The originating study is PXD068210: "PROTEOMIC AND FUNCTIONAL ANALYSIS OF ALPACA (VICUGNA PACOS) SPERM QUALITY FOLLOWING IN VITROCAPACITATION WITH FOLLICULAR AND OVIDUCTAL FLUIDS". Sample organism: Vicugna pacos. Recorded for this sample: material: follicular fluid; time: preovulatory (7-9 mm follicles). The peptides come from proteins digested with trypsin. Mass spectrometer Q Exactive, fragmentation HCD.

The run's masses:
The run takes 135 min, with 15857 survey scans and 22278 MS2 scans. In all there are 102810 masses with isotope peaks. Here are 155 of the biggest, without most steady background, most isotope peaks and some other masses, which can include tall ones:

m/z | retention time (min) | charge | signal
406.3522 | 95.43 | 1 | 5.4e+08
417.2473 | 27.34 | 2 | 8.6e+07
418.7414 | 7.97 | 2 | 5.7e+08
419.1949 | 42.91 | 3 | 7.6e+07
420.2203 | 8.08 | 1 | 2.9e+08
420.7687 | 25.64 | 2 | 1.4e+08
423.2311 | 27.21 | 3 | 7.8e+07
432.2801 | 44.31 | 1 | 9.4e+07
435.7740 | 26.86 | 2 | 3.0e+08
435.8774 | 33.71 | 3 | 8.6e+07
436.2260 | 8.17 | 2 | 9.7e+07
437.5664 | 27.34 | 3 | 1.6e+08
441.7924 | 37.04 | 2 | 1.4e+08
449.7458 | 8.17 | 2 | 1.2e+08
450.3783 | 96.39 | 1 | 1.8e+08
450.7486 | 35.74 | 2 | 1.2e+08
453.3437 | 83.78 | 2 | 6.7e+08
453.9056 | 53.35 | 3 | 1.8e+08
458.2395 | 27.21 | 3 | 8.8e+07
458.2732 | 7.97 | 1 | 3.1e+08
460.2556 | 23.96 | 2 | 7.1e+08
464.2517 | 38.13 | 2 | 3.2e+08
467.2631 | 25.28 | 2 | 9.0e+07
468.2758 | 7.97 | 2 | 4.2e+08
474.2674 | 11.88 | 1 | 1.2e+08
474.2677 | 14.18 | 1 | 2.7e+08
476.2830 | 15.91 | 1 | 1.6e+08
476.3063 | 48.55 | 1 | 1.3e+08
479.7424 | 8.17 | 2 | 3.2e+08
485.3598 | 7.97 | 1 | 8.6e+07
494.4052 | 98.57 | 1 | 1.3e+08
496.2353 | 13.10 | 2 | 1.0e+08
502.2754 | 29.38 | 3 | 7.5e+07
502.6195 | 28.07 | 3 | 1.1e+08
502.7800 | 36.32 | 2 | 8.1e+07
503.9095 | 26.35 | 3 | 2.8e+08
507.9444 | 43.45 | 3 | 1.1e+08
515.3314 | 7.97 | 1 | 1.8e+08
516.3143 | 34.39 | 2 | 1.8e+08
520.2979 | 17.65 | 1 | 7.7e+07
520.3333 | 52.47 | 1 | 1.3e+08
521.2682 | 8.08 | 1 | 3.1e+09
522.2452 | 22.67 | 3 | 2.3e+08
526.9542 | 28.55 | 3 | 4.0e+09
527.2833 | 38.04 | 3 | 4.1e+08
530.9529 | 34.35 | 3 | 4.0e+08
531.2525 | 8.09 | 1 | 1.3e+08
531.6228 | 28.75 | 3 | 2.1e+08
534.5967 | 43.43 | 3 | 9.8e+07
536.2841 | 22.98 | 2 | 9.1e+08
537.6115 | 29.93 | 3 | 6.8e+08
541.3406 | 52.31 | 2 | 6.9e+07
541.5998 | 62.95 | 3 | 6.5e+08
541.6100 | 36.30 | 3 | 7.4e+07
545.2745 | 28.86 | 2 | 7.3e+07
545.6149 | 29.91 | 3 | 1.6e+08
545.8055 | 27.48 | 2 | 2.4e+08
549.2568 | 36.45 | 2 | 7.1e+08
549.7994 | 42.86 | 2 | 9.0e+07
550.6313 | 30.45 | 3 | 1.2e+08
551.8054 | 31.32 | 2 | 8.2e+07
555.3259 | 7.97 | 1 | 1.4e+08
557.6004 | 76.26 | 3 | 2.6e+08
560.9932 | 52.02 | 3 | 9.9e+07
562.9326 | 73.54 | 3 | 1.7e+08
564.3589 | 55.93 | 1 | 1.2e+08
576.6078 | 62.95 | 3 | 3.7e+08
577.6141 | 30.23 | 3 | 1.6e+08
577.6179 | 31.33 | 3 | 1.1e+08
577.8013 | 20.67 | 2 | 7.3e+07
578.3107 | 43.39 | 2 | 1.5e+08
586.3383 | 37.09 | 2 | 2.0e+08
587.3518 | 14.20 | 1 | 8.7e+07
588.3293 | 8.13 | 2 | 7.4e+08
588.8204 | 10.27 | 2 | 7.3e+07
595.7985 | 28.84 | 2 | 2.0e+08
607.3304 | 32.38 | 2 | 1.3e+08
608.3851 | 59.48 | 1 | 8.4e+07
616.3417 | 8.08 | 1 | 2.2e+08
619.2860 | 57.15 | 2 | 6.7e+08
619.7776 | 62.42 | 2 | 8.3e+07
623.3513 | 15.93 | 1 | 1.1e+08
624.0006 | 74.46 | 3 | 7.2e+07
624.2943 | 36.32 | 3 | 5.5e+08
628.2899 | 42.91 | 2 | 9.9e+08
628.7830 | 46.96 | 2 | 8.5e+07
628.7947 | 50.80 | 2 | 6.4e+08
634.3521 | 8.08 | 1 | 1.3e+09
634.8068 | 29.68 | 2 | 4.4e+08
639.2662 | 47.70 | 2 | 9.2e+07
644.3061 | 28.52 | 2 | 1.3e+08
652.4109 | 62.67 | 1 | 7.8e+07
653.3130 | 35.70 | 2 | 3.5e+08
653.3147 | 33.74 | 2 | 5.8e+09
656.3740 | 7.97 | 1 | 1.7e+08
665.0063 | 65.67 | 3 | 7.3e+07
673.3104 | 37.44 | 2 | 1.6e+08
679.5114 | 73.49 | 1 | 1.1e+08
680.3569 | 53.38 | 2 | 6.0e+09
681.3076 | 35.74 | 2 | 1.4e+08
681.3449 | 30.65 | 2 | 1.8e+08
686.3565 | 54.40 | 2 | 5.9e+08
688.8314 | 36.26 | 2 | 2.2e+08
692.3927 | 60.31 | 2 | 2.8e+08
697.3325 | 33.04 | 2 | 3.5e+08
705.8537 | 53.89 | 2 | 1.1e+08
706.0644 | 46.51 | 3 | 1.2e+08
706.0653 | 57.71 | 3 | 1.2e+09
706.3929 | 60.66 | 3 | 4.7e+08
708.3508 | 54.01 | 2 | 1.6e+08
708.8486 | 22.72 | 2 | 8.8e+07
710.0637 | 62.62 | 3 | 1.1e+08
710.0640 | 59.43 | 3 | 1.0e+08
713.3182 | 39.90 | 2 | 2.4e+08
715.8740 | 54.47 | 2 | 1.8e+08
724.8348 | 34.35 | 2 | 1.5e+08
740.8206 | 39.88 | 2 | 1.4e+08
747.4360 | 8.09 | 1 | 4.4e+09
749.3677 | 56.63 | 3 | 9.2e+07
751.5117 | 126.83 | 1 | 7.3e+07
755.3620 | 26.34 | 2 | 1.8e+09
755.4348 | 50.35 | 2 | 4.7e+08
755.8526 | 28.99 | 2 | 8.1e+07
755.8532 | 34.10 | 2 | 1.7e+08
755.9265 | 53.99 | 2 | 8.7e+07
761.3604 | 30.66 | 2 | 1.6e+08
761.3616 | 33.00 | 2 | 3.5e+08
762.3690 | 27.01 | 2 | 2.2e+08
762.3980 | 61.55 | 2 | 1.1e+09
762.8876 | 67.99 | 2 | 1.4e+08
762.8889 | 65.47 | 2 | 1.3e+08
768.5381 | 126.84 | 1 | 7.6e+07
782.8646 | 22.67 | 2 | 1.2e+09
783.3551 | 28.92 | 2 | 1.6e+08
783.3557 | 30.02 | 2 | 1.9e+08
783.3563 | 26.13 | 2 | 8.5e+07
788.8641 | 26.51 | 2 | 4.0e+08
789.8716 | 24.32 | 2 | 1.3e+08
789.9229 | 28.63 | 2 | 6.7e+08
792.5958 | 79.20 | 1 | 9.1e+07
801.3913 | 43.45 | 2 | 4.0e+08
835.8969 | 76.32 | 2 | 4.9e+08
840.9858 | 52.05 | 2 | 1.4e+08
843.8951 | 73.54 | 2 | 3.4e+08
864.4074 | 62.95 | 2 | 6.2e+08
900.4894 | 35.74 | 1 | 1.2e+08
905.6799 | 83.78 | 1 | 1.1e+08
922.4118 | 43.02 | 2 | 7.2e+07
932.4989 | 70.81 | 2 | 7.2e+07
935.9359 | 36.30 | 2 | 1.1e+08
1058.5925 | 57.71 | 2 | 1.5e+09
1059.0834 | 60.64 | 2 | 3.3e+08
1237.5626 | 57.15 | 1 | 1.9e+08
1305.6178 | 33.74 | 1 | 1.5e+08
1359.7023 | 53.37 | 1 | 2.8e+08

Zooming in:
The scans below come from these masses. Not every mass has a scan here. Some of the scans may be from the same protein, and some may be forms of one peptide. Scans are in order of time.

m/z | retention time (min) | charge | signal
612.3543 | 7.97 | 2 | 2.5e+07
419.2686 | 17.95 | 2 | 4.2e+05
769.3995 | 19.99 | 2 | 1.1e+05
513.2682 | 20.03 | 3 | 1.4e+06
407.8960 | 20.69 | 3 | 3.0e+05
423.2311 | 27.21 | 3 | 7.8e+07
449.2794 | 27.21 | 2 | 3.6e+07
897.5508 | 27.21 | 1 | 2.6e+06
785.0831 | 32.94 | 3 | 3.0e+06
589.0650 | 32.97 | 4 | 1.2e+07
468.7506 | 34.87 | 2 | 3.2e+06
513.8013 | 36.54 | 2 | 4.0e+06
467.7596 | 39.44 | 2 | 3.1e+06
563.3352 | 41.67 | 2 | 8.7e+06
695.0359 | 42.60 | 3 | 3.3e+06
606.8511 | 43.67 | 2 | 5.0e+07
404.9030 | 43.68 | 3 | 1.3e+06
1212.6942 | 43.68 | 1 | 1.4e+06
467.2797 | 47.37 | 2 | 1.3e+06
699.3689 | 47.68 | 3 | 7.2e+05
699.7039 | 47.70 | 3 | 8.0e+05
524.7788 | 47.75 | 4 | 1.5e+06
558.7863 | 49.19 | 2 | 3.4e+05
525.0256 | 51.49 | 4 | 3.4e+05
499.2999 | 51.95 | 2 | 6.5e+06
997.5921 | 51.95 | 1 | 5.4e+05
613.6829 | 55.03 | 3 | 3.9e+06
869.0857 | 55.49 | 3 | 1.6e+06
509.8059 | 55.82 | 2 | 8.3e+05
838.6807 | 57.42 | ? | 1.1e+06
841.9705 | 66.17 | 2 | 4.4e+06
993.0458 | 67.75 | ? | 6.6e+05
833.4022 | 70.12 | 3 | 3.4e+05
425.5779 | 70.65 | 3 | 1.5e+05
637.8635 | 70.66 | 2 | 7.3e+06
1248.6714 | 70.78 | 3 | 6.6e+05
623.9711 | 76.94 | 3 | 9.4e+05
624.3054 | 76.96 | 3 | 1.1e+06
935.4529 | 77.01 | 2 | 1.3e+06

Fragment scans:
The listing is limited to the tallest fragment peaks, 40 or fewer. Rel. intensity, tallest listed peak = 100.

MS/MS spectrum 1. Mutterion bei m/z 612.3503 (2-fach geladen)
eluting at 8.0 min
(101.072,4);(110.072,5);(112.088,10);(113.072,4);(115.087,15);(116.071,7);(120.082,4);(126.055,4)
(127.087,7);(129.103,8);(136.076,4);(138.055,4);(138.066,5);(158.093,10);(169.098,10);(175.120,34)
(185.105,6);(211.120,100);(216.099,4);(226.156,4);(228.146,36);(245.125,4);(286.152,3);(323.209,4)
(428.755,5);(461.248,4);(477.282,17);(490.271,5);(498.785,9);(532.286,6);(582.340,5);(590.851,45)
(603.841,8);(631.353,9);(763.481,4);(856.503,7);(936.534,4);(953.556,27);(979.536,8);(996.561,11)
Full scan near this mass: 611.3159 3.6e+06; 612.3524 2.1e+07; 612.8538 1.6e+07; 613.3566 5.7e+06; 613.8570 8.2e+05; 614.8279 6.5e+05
Candidates: unassigned

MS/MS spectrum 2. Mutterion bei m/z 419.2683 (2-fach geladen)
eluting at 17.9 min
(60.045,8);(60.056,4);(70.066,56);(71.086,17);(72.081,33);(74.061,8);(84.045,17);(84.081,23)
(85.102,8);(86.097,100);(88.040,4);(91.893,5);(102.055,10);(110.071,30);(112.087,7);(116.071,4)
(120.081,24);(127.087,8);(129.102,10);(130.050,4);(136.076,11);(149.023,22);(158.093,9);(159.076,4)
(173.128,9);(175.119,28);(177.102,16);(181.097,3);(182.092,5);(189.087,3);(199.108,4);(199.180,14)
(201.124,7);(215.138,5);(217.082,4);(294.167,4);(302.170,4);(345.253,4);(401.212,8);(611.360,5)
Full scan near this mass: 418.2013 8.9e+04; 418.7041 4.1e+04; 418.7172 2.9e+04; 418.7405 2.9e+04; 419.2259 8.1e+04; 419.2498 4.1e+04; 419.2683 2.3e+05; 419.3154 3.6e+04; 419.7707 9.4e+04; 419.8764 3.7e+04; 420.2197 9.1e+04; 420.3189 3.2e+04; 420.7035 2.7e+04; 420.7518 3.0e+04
Candidates: no confident match

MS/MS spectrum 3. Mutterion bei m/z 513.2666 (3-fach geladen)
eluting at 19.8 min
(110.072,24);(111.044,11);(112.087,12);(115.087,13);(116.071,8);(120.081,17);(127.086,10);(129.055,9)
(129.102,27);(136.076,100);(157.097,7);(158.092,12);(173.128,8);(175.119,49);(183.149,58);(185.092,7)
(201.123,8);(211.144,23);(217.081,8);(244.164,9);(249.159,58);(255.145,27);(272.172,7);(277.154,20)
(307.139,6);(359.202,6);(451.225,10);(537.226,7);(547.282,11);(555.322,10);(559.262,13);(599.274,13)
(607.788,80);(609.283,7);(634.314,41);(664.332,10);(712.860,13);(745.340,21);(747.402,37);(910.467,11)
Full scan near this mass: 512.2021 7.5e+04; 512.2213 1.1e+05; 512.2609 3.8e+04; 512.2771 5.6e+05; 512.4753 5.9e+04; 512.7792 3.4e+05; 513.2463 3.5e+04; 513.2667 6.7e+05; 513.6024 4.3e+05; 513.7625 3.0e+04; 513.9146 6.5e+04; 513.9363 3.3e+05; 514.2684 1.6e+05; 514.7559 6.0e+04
Candidates:
1) IPLPSERPAGC[+57.0215]GQR (confidence 99%)
Marked peaks:
* 112.087 = imm(R-NH3)
* 158.092 = y(1)-NH3
* 175.119 = y(1)
* 183.149 = a(2)
* 211.144 = b(2)
* 451.225 = y(8)(2+)
* 559.262 = y(10)(2+)
* 599.274 = y(11)-NH3(2+)
* 607.788 = y(11)(2+)
* 664.332 = y(12)(2+)
* 712.860 = y(13)(2+)
* 745.340 = y(7)

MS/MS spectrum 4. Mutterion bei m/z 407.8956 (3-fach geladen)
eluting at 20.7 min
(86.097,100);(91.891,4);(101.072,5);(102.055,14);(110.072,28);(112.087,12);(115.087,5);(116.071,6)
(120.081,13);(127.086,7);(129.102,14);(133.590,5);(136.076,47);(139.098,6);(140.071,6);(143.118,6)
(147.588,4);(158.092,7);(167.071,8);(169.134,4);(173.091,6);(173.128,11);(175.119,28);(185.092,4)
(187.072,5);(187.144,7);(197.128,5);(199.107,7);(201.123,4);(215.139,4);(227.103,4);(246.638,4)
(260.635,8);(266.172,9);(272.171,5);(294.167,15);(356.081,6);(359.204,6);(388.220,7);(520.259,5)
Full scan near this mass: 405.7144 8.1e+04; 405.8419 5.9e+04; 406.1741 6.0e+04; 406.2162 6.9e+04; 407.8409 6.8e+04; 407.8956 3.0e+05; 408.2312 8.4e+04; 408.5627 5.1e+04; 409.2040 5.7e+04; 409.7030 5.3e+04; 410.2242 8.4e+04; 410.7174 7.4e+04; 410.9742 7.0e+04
Candidates: no confident match

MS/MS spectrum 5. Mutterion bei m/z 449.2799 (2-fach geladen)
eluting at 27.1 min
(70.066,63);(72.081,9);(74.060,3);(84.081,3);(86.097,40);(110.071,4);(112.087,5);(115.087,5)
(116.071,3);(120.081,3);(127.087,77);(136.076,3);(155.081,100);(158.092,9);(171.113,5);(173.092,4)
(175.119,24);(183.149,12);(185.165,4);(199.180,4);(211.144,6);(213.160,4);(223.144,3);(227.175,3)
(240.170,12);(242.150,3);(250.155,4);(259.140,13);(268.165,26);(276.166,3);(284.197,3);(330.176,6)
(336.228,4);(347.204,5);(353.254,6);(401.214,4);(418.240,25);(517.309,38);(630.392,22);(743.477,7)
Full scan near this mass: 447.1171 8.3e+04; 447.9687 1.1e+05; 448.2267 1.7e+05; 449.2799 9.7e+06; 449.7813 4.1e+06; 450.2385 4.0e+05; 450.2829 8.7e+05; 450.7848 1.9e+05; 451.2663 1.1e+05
Candidates:
1) GPLLVAATR (confidence 99%)
Marked peaks:
* 70.066 = imm(P)
* 72.081 = imm(V)
* 74.060 = imm(T)
* 86.097 = imm(L/I)
* 112.087 = imm(R-NH3)
* 127.087 = a(2)
* 155.081 = b(2)
* 158.092 = y(1)-NH3
* 171.113 = int. VA
* 173.092 = int. AT
* 175.119 = y(1)
* 183.149 = int. PL-CO
* 185.165 = int. LV-CO
* 199.180 = int. LL-CO
* 211.144 = int. PL
* 213.160 = int. LV
* 227.175 = int. LL
* 240.170 = a(3)
* 242.150 = int. VAA
* 250.155 = b(3)-H2O
* 259.140 = y(2)-NH3
* 268.165 = b(3)
* 276.166 = y(2)
* 284.197 = int. LVA
* 330.176 = y(3)-NH3
* 347.204 = y(3)
* 401.214 = y(4)-NH3
* 418.240 = y(4)
* 517.309 = y(5)
* 630.392 = y(6)
* 743.477 = y(7)

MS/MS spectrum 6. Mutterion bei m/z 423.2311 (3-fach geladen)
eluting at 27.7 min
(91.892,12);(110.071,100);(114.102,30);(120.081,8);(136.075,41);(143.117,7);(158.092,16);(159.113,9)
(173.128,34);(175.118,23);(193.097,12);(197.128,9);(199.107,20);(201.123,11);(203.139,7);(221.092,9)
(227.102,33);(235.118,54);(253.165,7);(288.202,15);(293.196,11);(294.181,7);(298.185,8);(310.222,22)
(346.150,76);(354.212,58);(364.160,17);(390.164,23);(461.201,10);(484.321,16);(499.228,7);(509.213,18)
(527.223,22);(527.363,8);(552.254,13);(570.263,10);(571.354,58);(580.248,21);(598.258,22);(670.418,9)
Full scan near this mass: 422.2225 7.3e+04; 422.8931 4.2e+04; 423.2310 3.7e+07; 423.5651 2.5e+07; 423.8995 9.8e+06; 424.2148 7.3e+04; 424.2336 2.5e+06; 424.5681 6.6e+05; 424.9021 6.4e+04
Candidates:
1) NREEAPSLRPV (confidence 55%)
Marked peaks:
* 197.128 = y(2)-H2O
* 354.212 = y(3)-NH3
* 484.321 = y(4)
* 571.354 = y(5)

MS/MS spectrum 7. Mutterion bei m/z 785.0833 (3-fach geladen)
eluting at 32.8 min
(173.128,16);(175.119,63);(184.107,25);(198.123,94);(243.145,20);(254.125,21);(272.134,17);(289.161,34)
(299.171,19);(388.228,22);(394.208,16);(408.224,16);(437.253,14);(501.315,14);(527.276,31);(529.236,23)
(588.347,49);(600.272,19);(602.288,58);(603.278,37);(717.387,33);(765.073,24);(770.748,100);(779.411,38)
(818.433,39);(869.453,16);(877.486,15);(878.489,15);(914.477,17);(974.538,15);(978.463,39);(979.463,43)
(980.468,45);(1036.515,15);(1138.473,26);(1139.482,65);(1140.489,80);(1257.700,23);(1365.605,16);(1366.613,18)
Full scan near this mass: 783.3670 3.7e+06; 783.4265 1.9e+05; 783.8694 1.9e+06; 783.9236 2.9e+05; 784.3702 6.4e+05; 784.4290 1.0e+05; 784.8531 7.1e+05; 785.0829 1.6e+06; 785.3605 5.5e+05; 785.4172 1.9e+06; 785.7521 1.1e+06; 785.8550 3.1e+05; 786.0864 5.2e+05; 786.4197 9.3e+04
Candidates: unassigned

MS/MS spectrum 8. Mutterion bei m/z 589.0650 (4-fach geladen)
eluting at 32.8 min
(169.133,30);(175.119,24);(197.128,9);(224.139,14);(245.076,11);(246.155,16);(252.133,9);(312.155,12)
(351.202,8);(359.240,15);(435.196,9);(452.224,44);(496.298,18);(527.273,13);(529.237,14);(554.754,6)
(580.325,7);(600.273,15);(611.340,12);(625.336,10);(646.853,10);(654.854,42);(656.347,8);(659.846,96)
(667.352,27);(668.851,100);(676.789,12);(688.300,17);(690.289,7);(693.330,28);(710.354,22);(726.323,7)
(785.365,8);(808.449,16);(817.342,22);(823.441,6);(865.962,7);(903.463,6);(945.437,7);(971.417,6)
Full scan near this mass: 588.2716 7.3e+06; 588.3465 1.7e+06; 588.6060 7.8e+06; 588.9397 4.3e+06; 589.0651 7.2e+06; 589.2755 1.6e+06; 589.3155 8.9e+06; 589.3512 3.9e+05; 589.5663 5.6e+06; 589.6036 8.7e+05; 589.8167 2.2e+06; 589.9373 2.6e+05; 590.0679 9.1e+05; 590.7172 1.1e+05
Candidates:
1) NREEAPSLRPVSPPISK[+43.0058]GGYR (confidence 90%)
Marked peaks:
* 169.133 = int. PV-CO
* 175.119 = y(1)
* 197.128 = int. PV
* 435.196 = y(4)-NH3
* 452.224 = y(4)
* 527.273 = b(9)(2+)
* 529.237 = b(4)
* 600.273 = b(5)
* 625.336 = b(11)(2+)
* 659.846 = b(12)-H2O(2+)
* 668.851 = b(12)(2+)
* 693.330 = y(6)-NH3
* 710.354 = y(6)
* 823.441 = y(7)
* 865.962 = b(16)(2+)
* 903.463 = y(8)-NH3

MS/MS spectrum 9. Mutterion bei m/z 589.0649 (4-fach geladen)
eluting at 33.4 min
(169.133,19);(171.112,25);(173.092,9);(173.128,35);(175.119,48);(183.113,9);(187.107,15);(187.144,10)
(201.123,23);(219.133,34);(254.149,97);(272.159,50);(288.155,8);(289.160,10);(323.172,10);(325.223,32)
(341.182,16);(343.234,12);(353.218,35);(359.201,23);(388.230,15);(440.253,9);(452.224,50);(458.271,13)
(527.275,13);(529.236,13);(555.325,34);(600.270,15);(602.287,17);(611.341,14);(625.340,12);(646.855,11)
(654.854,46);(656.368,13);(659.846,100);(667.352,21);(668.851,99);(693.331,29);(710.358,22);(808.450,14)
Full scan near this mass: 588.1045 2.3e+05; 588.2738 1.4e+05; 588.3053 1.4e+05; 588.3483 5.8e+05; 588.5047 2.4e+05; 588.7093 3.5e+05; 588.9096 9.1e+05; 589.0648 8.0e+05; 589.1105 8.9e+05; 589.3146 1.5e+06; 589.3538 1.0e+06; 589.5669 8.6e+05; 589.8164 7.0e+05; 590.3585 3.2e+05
Candidates:
1) NREEAPSLRPVSPPISK[+43.0058]GGYR (confidence 40%)
Marked peaks:
* 175.119 = y(1)
* 452.224 = y(4)
* 527.275 = b(9)(2+)
* 529.236 = b(4)
* 600.270 = b(5)
* 625.340 = b(11)(2+)
* 659.846 = b(12)-H2O(2+)
* 668.851 = b(12)(2+)
* 693.331 = y(6)-NH3
* 710.358 = y(6)

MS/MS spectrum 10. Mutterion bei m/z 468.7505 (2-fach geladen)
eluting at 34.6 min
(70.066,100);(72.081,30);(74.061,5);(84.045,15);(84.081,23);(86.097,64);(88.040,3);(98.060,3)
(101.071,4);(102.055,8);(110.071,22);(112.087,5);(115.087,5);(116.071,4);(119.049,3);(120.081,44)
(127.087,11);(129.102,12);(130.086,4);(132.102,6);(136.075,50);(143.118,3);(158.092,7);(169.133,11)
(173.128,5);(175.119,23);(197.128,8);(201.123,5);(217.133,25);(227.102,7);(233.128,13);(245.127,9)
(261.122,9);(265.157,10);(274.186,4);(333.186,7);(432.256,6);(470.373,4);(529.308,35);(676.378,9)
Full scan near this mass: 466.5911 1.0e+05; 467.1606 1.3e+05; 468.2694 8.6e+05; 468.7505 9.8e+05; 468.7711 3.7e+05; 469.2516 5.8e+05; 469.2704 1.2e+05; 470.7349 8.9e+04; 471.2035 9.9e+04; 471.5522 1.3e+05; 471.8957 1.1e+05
Candidates:
1) YPFPVASR (confidence 98%)
Marked peaks:
* 70.066 = imm(P)
* 72.081 = imm(V)
* 112.087 = imm(R-NH3)
* 120.081 = imm(F)
* 136.075 = imm(Y)
* 158.092 = y(1)-NH3
* 169.133 = int. PV-CO
* 175.119 = y(1)
* 197.128 = int. PV
* 217.133 = int. PF-CO
* 233.128 = a(2)
* 245.127 = int. PF
* 261.122 = b(2)
* 265.157 = y(5)(2+)
* 333.186 = y(3)
* 432.256 = y(4)
* 529.308 = y(5)
* 676.378 = y(6)

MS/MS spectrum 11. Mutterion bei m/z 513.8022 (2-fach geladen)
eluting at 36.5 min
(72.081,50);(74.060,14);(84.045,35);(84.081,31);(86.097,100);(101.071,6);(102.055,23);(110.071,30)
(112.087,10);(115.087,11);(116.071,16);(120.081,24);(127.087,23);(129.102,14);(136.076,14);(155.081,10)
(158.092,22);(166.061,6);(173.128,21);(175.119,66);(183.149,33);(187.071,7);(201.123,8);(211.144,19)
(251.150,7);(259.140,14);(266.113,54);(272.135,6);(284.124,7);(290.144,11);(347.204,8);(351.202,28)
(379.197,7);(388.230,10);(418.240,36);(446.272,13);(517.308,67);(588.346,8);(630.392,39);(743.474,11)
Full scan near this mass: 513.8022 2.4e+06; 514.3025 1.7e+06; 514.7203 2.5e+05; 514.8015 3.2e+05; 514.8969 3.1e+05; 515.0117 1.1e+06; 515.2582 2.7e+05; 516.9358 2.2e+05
Against scan 5, this peptide measures about 129.04 Da heavier. The peaks in common include scan 5's y(1), y(3), y(4), y(5), y(6) and y(7). Shifted by that mass: scan 5's b(2) to 284.124 (b(3) here).
Candidates:
1) EGPLLVAATR (confidence 99%)
Marked peaks:
* 72.081 = imm(V)
* 74.060 = imm(T)
* 84.045 = imm(E-H2O)
* 86.097 = imm(L/I)
* 102.055 = a(1)
* 112.087 = imm(R-NH3)
* 127.087 = int. GP-CO
* 155.081 = int. GP
* 158.092 = y(1)-NH3
* 175.119 = y(1)
* 183.149 = int. PL-CO
* 187.071 = b(2)
* 211.144 = int. PL
* 259.140 = y(2)-NH3
* 266.113 = b(3)-H2O
* 284.124 = b(3)
* 347.204 = y(3)
* 379.197 = b(4)-H2O
* 418.240 = y(4)
* 517.308 = y(5)
* 630.392 = y(6)
* 743.474 = y(7)

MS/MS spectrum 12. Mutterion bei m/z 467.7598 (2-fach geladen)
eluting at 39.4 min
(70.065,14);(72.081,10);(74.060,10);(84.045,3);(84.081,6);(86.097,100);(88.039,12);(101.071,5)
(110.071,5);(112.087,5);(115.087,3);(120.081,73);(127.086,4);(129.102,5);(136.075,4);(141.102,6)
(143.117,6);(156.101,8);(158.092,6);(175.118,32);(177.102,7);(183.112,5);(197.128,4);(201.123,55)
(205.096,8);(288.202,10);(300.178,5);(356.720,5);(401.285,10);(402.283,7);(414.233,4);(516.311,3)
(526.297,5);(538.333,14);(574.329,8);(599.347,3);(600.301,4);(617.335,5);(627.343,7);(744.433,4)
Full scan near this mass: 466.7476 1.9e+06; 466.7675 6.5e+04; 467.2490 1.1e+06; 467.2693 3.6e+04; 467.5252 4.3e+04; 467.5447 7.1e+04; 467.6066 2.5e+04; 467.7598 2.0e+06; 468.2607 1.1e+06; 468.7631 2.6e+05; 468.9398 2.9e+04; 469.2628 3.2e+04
Candidates: not identified

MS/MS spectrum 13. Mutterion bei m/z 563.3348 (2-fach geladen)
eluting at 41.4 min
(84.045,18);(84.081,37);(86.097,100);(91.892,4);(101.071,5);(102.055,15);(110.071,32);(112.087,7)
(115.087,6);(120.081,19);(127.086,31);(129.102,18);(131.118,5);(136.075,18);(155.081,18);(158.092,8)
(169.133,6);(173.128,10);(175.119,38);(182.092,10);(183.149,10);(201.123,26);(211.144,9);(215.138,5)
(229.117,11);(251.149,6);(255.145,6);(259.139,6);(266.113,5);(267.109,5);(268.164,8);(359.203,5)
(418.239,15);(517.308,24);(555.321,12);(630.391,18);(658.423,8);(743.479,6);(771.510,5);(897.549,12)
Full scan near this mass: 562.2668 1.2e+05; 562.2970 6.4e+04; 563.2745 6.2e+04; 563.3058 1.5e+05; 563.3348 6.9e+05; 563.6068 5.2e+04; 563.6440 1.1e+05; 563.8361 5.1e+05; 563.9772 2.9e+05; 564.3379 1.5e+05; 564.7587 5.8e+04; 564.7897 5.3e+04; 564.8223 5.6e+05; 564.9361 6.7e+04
Against scan 11, this peptide measures about 99.07 Da heavier. The peaks in common include scan 11's y(1), y(4), y(5), y(6) and y(7).
Candidates:
1) VEGPLLVAATR (confidence 99%)
Marked peaks:
* 84.045 = imm(E-H2O)
* 86.097 = imm(L/I)
* 102.055 = imm(E)
* 112.087 = imm(R-NH3)
* 127.086 = int. GP-CO
* 155.081 = int. GP
* 158.092 = y(1)-NH3
* 175.119 = y(1)
* 183.149 = int. PL-CO
* 201.123 = a(2)
* 211.144 = int. PL
* 229.117 = b(2)
* 259.139 = y(2)-NH3
* 268.164 = int. GPL
* 418.239 = y(4)
* 517.308 = y(5)
* 630.391 = y(6)
* 743.479 = y(7)
* 897.549 = y(9)

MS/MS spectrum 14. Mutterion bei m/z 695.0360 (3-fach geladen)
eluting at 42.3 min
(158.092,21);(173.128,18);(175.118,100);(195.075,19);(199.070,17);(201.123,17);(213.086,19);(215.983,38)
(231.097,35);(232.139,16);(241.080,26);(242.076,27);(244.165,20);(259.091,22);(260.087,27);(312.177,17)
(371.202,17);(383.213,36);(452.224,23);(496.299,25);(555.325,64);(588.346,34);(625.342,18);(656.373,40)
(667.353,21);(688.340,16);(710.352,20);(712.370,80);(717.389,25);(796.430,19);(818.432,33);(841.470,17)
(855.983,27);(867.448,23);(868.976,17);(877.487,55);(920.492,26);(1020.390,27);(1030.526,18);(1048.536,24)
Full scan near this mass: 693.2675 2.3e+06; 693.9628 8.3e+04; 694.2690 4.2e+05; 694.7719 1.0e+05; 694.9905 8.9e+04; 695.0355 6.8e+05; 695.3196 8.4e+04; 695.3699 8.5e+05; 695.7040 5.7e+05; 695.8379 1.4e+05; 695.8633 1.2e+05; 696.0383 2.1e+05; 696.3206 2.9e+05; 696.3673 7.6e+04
Candidates:
1) EEAPSLRPVSPPISK[+43.0058]GGYR (confidence 35%)
Marked peaks:
* 158.092 = y(1)-NH3
* 175.118 = y(1)
* 231.097 = a(2)
* 241.080 = b(2)-H2O
* 259.091 = b(2)
* 452.224 = y(4)
* 710.352 = y(6)
* 868.976 = y(16)-NH3(2+)
* 877.487 = y(16)(2+)
* 920.492 = y(8)
* 1048.536 = b(10)-H2O

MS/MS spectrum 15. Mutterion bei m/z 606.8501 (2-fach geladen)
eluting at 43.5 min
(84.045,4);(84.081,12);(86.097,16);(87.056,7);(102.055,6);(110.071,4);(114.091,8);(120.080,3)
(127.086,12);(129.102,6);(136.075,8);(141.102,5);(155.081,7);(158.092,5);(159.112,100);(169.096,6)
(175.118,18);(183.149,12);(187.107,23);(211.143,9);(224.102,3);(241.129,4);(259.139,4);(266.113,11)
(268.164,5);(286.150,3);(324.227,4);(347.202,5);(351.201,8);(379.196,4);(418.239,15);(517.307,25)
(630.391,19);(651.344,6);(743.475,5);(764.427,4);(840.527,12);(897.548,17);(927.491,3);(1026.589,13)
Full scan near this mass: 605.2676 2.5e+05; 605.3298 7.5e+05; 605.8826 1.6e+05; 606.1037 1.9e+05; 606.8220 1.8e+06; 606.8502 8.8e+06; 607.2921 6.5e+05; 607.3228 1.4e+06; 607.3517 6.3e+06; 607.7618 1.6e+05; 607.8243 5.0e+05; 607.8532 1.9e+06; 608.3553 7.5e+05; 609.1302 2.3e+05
Against scan 13, this peptide measures about 87.03 Da heavier. Shared peaks include scan 13's y(1), y(4), y(5), y(6), y(7) and y(9).
Candidates:
1) SVEGPLLVAATR (confidence 99%)
Marked peaks:
* 84.045 = imm(E-H2O)
* 86.097 = imm(L/I)
* 102.055 = imm(E)
* 127.086 = int. GP-CO
* 155.081 = int. GP
* 158.092 = y(1)-NH3
* 159.112 = a(2)
* 169.096 = b(2)-H2O
* 175.118 = y(1)
* 183.149 = int. PL-CO
* 187.107 = b(2)
* 211.143 = int. PL
* 259.139 = y(2)-NH3
* 268.164 = int. GPL
* 324.227 = int. PLL
* 347.202 = y(3)
* 418.239 = y(4)
* 517.307 = y(5)
* 630.391 = y(6)
* 743.475 = y(7)
* 840.527 = y(8)
* 897.548 = y(9)
* 1026.589 = y(10)

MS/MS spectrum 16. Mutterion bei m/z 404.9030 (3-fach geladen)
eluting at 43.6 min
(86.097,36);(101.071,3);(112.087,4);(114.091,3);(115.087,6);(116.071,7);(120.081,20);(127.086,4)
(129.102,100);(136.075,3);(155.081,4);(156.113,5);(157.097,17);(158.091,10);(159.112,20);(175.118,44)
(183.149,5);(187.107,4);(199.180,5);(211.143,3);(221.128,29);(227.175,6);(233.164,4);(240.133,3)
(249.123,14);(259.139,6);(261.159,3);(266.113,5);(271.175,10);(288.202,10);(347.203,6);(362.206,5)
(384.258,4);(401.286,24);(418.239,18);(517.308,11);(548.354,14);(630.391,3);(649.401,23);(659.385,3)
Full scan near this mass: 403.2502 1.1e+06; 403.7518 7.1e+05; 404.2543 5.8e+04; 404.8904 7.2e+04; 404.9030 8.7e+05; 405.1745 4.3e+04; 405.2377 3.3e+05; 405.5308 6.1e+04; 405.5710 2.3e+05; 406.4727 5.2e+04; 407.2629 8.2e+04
The same neutral mass as scan 15, at another charge and at about the same time. Recurring here: scan 15's b(2), y(1), y(3), y(4), y(5) and y(6).
Candidates:
1) SVEGPLLVAATR (confidence 99%)
Marked peaks:
* 86.097 = imm(L/I)
* 112.087 = imm(R-NH3)
* 158.091 = y(1)-NH3
* 159.112 = a(2)
* 175.118 = y(1)
* 187.107 = b(2)
* 259.139 = y(2)-NH3
* 347.203 = y(3)
* 418.239 = y(4)
* 517.308 = y(5)
* 630.391 = y(6)

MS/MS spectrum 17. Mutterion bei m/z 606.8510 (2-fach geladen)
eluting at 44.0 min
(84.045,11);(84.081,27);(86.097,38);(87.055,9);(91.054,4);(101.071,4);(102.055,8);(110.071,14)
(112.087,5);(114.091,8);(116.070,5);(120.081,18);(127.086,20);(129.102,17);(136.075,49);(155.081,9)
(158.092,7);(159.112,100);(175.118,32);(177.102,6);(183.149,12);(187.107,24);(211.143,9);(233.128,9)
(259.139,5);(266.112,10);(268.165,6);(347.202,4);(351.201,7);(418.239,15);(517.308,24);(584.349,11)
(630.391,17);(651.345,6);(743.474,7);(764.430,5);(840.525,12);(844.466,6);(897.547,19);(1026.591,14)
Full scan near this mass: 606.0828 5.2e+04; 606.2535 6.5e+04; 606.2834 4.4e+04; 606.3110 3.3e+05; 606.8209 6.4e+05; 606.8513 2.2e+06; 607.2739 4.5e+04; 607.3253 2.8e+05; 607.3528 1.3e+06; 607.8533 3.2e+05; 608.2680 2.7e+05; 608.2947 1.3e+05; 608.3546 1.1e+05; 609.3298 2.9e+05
The same neutral mass as scan 16, in a different charge state and at about the same time. Recurring here: that scan's b(2), y(1), y(3), y(4), y(5) and y(6).
Candidates:
1) SVEGPLLVAATR (confidence 99%)
Marked peaks:
* 84.045 = imm(E-H2O)
* 86.097 = imm(L/I)
* 102.055 = imm(E)
* 112.087 = imm(R-NH3)
* 127.086 = int. GP-CO
* 155.081 = int. GP
* 158.092 = y(1)-NH3
* 159.112 = a(2)
* 175.118 = y(1)
* 183.149 = int. PL-CO
* 187.107 = b(2)
* 211.143 = int. PL
* 259.139 = y(2)-NH3
* 268.165 = int. GPL
* 347.202 = y(3)
* 418.239 = y(4)
* 517.308 = y(5)
* 630.391 = y(6)
* 743.474 = y(7)
* 840.525 = y(8)
* 897.547 = y(9)
* 1026.591 = y(10)

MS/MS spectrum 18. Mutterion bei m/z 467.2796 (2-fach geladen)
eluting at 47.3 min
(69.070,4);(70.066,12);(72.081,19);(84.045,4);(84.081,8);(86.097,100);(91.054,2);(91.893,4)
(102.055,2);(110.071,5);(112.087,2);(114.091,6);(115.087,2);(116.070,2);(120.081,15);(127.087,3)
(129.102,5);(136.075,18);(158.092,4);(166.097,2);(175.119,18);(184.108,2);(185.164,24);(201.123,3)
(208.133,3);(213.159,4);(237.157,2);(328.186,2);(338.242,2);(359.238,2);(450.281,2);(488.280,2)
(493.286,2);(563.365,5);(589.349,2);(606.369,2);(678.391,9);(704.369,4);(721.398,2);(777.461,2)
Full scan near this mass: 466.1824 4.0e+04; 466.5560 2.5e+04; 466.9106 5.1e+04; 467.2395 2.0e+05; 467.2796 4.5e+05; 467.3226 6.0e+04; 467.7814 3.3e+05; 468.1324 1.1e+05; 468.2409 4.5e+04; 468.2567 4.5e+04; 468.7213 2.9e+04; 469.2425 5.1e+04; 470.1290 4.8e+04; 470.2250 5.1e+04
Candidates:
1) IVDLFK[+43.0058]R (confidence 80%)
Marked peaks:
* 72.081 = imm(V)
* 86.097 = imm(L/I)
* 112.087 = imm(R-NH3)
* 120.081 = imm(F)
* 158.092 = y(1)-NH3
* 175.119 = y(1)
* 185.164 = a(2)
* 213.159 = b(2)
* 328.186 = b(3)
* 493.286 = y(3)
* 589.349 = y(4)-NH3
* 606.369 = y(4)
* 704.369 = y(5)-NH3
* 721.398 = y(5)

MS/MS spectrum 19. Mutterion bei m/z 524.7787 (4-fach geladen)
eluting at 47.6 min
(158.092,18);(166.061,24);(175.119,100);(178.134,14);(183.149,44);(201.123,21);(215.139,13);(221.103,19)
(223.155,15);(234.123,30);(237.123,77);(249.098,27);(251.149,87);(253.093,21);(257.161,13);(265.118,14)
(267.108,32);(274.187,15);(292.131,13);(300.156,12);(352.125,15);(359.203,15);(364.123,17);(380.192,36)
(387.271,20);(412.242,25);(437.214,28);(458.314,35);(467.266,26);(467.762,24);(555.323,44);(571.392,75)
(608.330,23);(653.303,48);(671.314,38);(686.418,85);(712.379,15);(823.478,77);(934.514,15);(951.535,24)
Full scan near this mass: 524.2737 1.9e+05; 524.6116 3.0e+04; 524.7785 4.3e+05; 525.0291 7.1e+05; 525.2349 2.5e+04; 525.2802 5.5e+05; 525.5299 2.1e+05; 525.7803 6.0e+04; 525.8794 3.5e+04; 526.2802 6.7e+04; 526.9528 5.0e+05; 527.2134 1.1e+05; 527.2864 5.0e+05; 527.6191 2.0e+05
Candidates:
1) LHEGFSPITYQHDLALVR (confidence 99%)
Marked peaks:
* 158.092 = y(1)-NH3
* 175.119 = y(1)
* 215.139 = int. IT
* 223.155 = a(2)
* 237.123 = int. TY-CO
* 249.098 = int. HE-H2O
* 251.149 = b(2)
* 253.093 = int. HD
* 257.161 = y(2)-NH3
* 265.118 = int. TY
* 267.108 = int. HE
* 274.187 = y(2)
* 292.131 = int. YQ
* 300.156 = int. DLA
* 380.192 = b(3)
* 387.271 = y(3)
* 412.242 = y(7)(2+)
* 437.214 = b(4)
* 467.266 = y(8)-H2O(2+)
* 467.762 = y(8)-NH3(2+)
* 571.392 = y(5)
* 608.330 = y(10)(2+)
* 653.303 = b(6)-H2O
* 671.314 = b(6)
* 686.418 = y(6)
* 823.478 = y(7)
* 934.514 = y(8)-NH3
* 951.535 = y(8)

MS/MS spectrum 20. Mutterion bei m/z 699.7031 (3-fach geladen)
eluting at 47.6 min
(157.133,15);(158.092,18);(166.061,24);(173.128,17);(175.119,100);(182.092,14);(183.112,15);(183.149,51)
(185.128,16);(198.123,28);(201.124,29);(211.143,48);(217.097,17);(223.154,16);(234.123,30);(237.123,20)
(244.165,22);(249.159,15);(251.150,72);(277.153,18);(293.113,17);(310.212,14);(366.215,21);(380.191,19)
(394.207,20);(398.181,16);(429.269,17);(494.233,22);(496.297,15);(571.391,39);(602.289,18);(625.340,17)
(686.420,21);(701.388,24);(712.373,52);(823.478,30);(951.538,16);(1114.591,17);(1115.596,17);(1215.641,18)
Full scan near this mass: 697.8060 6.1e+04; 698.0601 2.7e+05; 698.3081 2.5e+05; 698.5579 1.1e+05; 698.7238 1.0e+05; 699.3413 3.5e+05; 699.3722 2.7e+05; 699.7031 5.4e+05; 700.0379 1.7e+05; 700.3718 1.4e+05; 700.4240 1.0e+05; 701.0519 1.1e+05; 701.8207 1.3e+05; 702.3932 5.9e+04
Candidates:
1) LHEGFSPITYQHDLALVR as its M+1 isotope (confidence 99%)
Marked peaks:
* 158.092 = y(1)-NH3
* 175.119 = y(1)
* 223.154 = a(2)
* 251.150 = b(2)
* 380.191 = b(3)
* 494.233 = int. QHDL
* 571.391 = y(5)
* 686.420 = y(6)
* 823.478 = y(7)
* 951.538 = y(8)
* 1114.591 = y(9)
* 1115.596 = y(9)+i
* 1215.641 = y(10)

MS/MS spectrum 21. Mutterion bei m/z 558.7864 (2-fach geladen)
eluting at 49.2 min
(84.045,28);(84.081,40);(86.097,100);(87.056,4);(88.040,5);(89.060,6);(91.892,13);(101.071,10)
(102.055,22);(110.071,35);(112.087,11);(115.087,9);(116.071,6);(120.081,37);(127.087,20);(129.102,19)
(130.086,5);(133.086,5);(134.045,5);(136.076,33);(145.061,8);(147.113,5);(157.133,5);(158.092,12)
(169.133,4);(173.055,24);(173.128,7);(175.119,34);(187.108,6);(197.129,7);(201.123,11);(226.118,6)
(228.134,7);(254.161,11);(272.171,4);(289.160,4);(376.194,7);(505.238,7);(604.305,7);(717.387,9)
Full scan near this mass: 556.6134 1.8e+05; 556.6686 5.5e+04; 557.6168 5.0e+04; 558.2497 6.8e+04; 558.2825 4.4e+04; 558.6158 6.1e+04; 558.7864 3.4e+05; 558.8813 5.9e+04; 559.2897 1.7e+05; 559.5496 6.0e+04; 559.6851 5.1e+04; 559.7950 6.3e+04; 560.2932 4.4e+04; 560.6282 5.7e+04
Candidates:
1) DGVQLVESNR (confidence 99%)
Marked peaks:
* 84.045 = imm(E-H2O)
* 86.097 = imm(L/I)
* 87.056 = imm(N)
* 88.040 = a(1)
* 101.071 = imm(Q)
* 102.055 = imm(E)
* 112.087 = imm(R-NH3)
* 145.061 = a(2)
* 158.092 = y(1)-NH3
* 173.055 = b(2)
* 175.119 = y(1)
* 289.160 = y(2)
* 376.194 = y(3)
* 505.238 = y(4)
* 604.305 = y(5)
* 717.387 = y(6)

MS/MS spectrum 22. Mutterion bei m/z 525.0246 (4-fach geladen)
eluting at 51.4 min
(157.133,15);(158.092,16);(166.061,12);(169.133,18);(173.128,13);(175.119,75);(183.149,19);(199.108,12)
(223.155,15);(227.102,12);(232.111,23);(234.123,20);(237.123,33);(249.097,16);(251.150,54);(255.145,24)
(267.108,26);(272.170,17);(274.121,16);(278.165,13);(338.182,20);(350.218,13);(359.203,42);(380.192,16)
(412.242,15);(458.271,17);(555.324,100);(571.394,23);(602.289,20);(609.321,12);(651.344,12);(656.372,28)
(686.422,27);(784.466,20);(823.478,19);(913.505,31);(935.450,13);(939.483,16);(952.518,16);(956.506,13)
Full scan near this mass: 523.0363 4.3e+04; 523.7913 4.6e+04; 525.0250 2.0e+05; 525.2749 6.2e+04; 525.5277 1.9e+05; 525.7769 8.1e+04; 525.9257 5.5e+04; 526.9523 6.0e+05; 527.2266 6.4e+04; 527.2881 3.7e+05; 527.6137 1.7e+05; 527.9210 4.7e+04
Against scan 19, this peptide measures about 0.98 Da heavier. The peaks in common include that scan's b(2), b(3), y(1), y(5), y(6), y(7) and y(7)(2+). Shifted by that mass: scan 19's y(8) to 952.518.
Candidates:
1) LHEGFSPITYQ[+0.9840]HDLALVR (confidence 85%)
Marked peaks:
* 158.092 = y(1)-NH3
* 175.119 = y(1)
* 223.155 = a(2)
* 251.150 = b(2)
* 380.192 = b(3)
* 412.242 = y(7)(2+)
* 571.394 = y(5)
* 686.422 = y(6)
* 823.478 = y(7)
* 952.518 = y(8)

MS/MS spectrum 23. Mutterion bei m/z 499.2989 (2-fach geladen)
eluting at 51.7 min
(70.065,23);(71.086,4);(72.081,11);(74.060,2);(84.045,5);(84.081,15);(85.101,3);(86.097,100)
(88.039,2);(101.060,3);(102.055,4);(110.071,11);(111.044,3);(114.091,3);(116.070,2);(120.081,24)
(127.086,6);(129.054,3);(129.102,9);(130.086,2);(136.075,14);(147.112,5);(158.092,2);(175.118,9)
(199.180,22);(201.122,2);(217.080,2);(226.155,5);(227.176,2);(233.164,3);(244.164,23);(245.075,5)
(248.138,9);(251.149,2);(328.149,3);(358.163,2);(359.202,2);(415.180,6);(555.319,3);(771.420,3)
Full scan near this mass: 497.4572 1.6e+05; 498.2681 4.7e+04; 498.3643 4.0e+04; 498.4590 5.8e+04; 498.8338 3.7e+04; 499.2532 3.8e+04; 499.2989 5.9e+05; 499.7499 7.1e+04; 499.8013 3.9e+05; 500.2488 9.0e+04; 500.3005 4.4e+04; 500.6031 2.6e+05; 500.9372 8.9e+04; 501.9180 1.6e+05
Candidates:
1) LIDELGLPK (confidence 90%)
Marked peaks:
* 70.065 = imm(P)
* 84.045 = imm(E-H2O)
* 84.081 = imm(K-NH3)
* 86.097 = imm(L/I)
* 88.039 = imm(D)
* 102.055 = imm(E)
* 129.102 = y(1)-H2O
* 130.086 = y(1)-NH3
* 147.112 = y(1)
* 199.180 = a(2)
* 217.080 = int. DE-CO
* 226.155 = y(2)-H2O
* 227.176 = b(2)
* 244.164 = y(2)
* 245.075 = int. DE
* 358.163 = int. IDE
* 415.180 = int. DELG
* 771.420 = y(7)

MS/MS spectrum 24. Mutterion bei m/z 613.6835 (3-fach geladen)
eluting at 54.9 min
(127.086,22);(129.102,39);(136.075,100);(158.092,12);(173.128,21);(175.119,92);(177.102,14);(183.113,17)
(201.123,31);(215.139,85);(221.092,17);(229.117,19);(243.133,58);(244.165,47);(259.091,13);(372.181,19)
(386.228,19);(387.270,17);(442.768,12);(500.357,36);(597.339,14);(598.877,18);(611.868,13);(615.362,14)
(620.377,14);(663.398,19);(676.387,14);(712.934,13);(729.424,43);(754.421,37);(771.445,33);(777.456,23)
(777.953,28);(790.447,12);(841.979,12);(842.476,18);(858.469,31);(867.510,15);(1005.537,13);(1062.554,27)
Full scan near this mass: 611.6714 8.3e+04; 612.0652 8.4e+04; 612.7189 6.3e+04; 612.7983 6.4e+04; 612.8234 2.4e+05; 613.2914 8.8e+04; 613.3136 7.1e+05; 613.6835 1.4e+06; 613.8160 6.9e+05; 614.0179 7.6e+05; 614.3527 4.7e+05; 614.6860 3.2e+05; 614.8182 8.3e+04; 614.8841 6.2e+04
Candidates: no reliable match

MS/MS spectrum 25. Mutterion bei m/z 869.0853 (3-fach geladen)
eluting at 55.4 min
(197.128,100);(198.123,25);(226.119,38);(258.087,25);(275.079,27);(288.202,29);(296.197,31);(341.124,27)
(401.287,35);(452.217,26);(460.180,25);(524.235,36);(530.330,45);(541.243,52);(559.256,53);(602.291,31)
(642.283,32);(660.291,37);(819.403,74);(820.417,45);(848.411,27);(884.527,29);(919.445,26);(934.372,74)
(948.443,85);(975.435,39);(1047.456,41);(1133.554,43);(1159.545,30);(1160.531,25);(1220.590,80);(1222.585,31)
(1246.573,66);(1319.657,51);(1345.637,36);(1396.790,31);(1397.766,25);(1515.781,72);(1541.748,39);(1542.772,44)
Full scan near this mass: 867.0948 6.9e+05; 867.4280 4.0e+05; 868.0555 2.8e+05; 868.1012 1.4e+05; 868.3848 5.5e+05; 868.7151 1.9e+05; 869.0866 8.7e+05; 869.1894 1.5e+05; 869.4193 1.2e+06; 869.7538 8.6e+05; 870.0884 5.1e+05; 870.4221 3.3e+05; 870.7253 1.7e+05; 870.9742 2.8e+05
Candidates: unknown

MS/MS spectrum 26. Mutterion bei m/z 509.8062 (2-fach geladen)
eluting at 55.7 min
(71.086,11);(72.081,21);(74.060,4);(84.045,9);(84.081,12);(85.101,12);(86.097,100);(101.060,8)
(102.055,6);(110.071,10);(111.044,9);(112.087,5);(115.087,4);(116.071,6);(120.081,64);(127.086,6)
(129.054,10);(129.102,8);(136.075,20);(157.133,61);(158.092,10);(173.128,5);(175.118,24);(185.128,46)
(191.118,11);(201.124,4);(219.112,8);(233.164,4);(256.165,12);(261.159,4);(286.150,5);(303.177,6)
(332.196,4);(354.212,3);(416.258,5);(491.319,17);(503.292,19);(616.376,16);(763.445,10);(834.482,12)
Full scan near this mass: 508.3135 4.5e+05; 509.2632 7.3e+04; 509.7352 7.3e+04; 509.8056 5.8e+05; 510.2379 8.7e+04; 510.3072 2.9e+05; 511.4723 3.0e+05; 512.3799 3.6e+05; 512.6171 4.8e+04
Candidates:
1) ALAFLSLGAR (confidence 99%)
Marked peaks:
* 86.097 = imm(L/I)
* 112.087 = imm(R-NH3)
* 120.081 = imm(F)
* 157.133 = a(2)
* 158.092 = y(1)-NH3
* 173.128 = int. LS-CO
* 175.118 = y(1)
* 185.128 = b(2)
* 191.118 = int. AF-CO
* 201.124 = int. LS
* 219.112 = int. AF
* 233.164 = int. FL-CO
* 256.165 = b(3)
* 261.159 = int. FL
* 286.150 = y(3)-NH3
* 303.177 = y(3)
* 332.196 = int. LAF
* 416.258 = y(4)
* 503.292 = y(5)
* 616.376 = y(6)
* 763.445 = y(7)
* 834.482 = y(8)

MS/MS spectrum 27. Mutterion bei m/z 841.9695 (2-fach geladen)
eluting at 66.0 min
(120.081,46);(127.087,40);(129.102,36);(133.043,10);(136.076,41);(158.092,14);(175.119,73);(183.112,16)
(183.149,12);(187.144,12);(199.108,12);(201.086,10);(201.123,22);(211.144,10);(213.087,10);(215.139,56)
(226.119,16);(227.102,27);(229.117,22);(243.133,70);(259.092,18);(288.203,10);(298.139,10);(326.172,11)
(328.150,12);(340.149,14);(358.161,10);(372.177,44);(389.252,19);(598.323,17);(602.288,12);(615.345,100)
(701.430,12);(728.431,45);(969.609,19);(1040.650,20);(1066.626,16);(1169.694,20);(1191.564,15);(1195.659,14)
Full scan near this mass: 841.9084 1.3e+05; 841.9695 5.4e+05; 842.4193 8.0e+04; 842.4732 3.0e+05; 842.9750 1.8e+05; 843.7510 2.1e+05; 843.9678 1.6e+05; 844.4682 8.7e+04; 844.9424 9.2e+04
Candidates: unassigned

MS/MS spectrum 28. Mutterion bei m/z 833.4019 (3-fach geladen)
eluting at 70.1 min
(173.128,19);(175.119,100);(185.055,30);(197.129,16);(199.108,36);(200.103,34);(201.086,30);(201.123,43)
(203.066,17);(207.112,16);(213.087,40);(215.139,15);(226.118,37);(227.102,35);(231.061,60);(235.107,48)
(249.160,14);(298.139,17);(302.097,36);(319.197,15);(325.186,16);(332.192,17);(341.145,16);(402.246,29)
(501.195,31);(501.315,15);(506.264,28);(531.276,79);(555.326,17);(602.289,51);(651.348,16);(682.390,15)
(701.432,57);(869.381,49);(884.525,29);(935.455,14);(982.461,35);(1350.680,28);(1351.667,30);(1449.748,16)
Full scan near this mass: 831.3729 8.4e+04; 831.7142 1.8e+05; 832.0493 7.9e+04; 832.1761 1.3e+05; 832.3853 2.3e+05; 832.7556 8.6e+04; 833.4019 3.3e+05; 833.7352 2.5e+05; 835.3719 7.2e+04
Candidates:
1) DDAQALYAAEVSSINFRDPDTAK as its M+1 isotope (confidence 90%)
Marked peaks:
* 201.123 = y(2)-NH3
* 203.066 = a(2)
* 231.061 = b(2)
* 302.097 = b(3)
* 319.197 = y(3)
* 501.195 = b(5)
* 531.276 = y(5)

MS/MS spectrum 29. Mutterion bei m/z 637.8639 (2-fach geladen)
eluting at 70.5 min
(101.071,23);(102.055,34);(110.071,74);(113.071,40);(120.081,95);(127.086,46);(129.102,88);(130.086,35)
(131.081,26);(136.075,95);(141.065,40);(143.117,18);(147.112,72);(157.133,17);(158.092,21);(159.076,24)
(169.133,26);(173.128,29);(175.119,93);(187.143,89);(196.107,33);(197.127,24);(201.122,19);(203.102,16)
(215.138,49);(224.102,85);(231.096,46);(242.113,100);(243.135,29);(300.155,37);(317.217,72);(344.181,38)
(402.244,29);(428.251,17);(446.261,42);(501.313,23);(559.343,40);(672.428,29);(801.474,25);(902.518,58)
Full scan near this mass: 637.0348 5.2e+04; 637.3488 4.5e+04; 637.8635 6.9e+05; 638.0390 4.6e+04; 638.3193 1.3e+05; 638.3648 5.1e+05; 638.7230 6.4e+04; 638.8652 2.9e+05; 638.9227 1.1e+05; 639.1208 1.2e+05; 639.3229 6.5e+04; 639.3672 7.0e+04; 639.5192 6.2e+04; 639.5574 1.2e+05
Candidates:
1) GTTLTEILEGLK (confidence 99%)
Marked peaks:
* 102.055 = imm(E)
* 129.102 = y(1)-H2O
* 130.086 = y(1)-NH3
* 131.081 = a(2)
* 141.065 = b(2)-H2O
* 147.112 = y(1)
* 159.076 = b(2)
* 242.113 = b(3)-H2O
* 300.155 = int. LEG
* 317.217 = y(3)
* 344.181 = int. LTE
* 428.251 = y(4)-H2O
* 446.261 = y(4)
* 559.343 = y(5)
* 672.428 = y(6)
* 801.474 = y(7)
* 902.518 = y(8)

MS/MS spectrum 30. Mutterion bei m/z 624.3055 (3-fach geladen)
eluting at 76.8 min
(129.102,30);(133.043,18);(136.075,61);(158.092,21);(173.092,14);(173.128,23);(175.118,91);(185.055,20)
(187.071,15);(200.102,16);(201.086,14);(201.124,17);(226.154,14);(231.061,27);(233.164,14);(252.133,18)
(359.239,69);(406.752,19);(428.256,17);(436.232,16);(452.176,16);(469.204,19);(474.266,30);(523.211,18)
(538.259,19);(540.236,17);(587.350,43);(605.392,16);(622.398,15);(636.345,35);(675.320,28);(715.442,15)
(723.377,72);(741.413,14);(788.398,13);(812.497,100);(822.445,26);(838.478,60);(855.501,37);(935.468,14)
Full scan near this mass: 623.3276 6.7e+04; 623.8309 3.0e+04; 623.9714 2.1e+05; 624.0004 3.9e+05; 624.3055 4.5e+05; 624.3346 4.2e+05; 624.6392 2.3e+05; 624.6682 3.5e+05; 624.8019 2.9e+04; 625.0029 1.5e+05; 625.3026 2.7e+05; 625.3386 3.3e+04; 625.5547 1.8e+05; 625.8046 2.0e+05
Candidates:
1) DDAQALYAAEVSSINFR as its M+1 isotope (confidence 90%)
Marked peaks:
* 136.075 = imm(Y)
* 158.092 = y(1)-NH3
* 175.118 = y(1)
* 231.061 = b(2)
* 436.232 = y(3)
* 636.345 = y(5)
* 723.377 = y(6)
* 822.445 = y(7)

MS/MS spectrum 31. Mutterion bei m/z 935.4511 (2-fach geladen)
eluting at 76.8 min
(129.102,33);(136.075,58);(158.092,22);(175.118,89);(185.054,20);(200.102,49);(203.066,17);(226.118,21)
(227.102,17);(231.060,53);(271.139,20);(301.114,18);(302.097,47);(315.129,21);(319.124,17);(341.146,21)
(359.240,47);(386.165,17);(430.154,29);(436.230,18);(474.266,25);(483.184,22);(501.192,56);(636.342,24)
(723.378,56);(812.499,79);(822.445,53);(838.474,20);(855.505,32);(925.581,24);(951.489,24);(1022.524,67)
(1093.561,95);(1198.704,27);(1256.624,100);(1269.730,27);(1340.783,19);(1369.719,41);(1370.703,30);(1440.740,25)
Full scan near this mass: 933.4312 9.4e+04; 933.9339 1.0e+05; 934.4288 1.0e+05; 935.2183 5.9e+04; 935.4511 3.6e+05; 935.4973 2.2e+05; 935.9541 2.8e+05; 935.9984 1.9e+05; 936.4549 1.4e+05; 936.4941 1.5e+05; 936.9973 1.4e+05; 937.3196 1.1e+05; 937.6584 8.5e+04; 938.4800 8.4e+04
Candidates:
1) DDAQALYAAEVSSINFR (confidence 99%)
Marked peaks:
* 136.075 = imm(Y)
* 158.092 = y(1)-NH3
* 175.118 = y(1)
* 200.102 = int. AQ
* 203.066 = a(2)
* 231.060 = b(2)
* 271.139 = int. AQA
* 302.097 = b(3)
* 315.129 = int. DAQ
* 386.165 = int. DAQA
* 430.154 = b(4)
* 436.230 = y(3)
* 483.184 = b(5)-H2O
* 501.192 = b(5)
* 636.342 = y(5)
* 723.378 = y(6)
* 822.445 = y(7)
* 951.489 = y(8)
* 1022.524 = y(9)
* 1093.561 = y(10)
* 1256.624 = y(11)
* 1369.719 = y(12)
* 1440.740 = y(13)

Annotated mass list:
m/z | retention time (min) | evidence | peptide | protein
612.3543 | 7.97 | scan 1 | not assigned | -
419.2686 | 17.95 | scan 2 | not assigned | -
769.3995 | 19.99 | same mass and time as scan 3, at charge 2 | IPLPSERPAGC[+57.0215]GQR | F12
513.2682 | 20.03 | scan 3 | IPLPSERPAGC[+57.0215]GQR | F12
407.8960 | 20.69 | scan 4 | not assigned | -
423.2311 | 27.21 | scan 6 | NREEAPSLRPV (uncertain) | FGB, if the peptide is right
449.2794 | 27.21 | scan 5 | GPLLVAATR | ALB
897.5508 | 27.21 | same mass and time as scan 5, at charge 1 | GPLLVAATR | ALB
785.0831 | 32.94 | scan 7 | not assigned | -
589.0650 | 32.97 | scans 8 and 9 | NREEAPSLRPVSPPISK[+43.0058]GGYR | FGB
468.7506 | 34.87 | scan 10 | YPFPVASR | Complement C2 (A0A6I9IPG5)
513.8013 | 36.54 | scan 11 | EGPLLVAATR | ALB
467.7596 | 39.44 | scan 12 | not assigned | -
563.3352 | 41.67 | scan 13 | VEGPLLVAATR | ALB
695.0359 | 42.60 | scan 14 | EEAPSLRPVSPPISK[+43.0058]GGYR (only a guess) | FGB, if the peptide is right
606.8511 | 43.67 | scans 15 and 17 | SVEGPLLVAATR | ALB
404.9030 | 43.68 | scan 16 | SVEGPLLVAATR | ALB
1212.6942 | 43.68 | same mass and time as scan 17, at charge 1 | SVEGPLLVAATR | ALB
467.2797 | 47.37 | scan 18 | IVDLFK[+43.0058]R (uncertain) | Serpin A3-8-like (A0ABM5DGQ6), if the peptide is right
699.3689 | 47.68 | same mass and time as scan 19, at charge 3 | LHEGFSPITYQHDLALVR | F12
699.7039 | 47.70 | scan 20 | LHEGFSPITYQHDLALVR as its M+1 isotope | F12
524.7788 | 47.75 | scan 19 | LHEGFSPITYQHDLALVR | F12
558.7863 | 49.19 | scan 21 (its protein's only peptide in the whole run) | DGVQLVESNR | FGFR1 (rests on one peptide)
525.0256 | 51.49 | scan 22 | LHEGFSPITYQ[+0.9840]HDLALVR | F12
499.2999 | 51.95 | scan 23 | LIDELGLPK | Serpin A3-8-like (A0ABM5DGQ6)
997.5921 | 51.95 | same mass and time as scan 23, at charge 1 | LIDELGLPK | Serpin A3-8-like (A0ABM5DGQ6)
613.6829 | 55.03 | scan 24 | not assigned | -
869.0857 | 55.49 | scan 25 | not assigned | -
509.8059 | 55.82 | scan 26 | ALAFLSLGAR | Serpin A3-8-like (A0ABM5DGQ6)
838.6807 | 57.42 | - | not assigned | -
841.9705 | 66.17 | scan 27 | not assigned | -
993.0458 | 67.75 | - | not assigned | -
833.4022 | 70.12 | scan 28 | DDAQALYAAEVSSINFRDPDTAK as its M+1 isotope | Serpin A3-8-like (A0ABM5DGQ6)
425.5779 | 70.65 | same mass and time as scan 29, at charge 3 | GTTLTEILEGLK | Serpin A3-8-like (A0ABM5DGQ6)
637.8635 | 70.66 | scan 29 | GTTLTEILEGLK | Serpin A3-8-like (A0ABM5DGQ6)
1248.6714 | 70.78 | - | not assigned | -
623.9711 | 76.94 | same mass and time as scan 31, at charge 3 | DDAQALYAAEVSSINFR | Serpin A3-8-like (A0ABM5DGQ6)
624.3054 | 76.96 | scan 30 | DDAQALYAAEVSSINFR as its M+1 isotope | Serpin A3-8-like (A0ABM5DGQ6)
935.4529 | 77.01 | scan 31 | DDAQALYAAEVSSINFR | Serpin A3-8-like (A0ABM5DGQ6)

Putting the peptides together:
- Scans 3, 19, 20 and 22: 2 peptides of Coagulation factor XII (F12, A0ABM5C3P6). These scans cover residues 359-372 and 459-476 of its 627 residues.
- Scans 5, 11, 13, 15, 16 and 17: 4 peptides of Albumin (ALB, A0A6I9IHM8). These scans cover residues 592-603 of its 607 residues.
- Scans 23, 26, 28, 29, 30 and 31: 5 peptides of Serpin A3-8-like (LOC107033900, A0ABM5DGQ6). These scans cover residues 128-149, 200-222 and 352-360 of its 465 residues. Scan 18 may belong here too.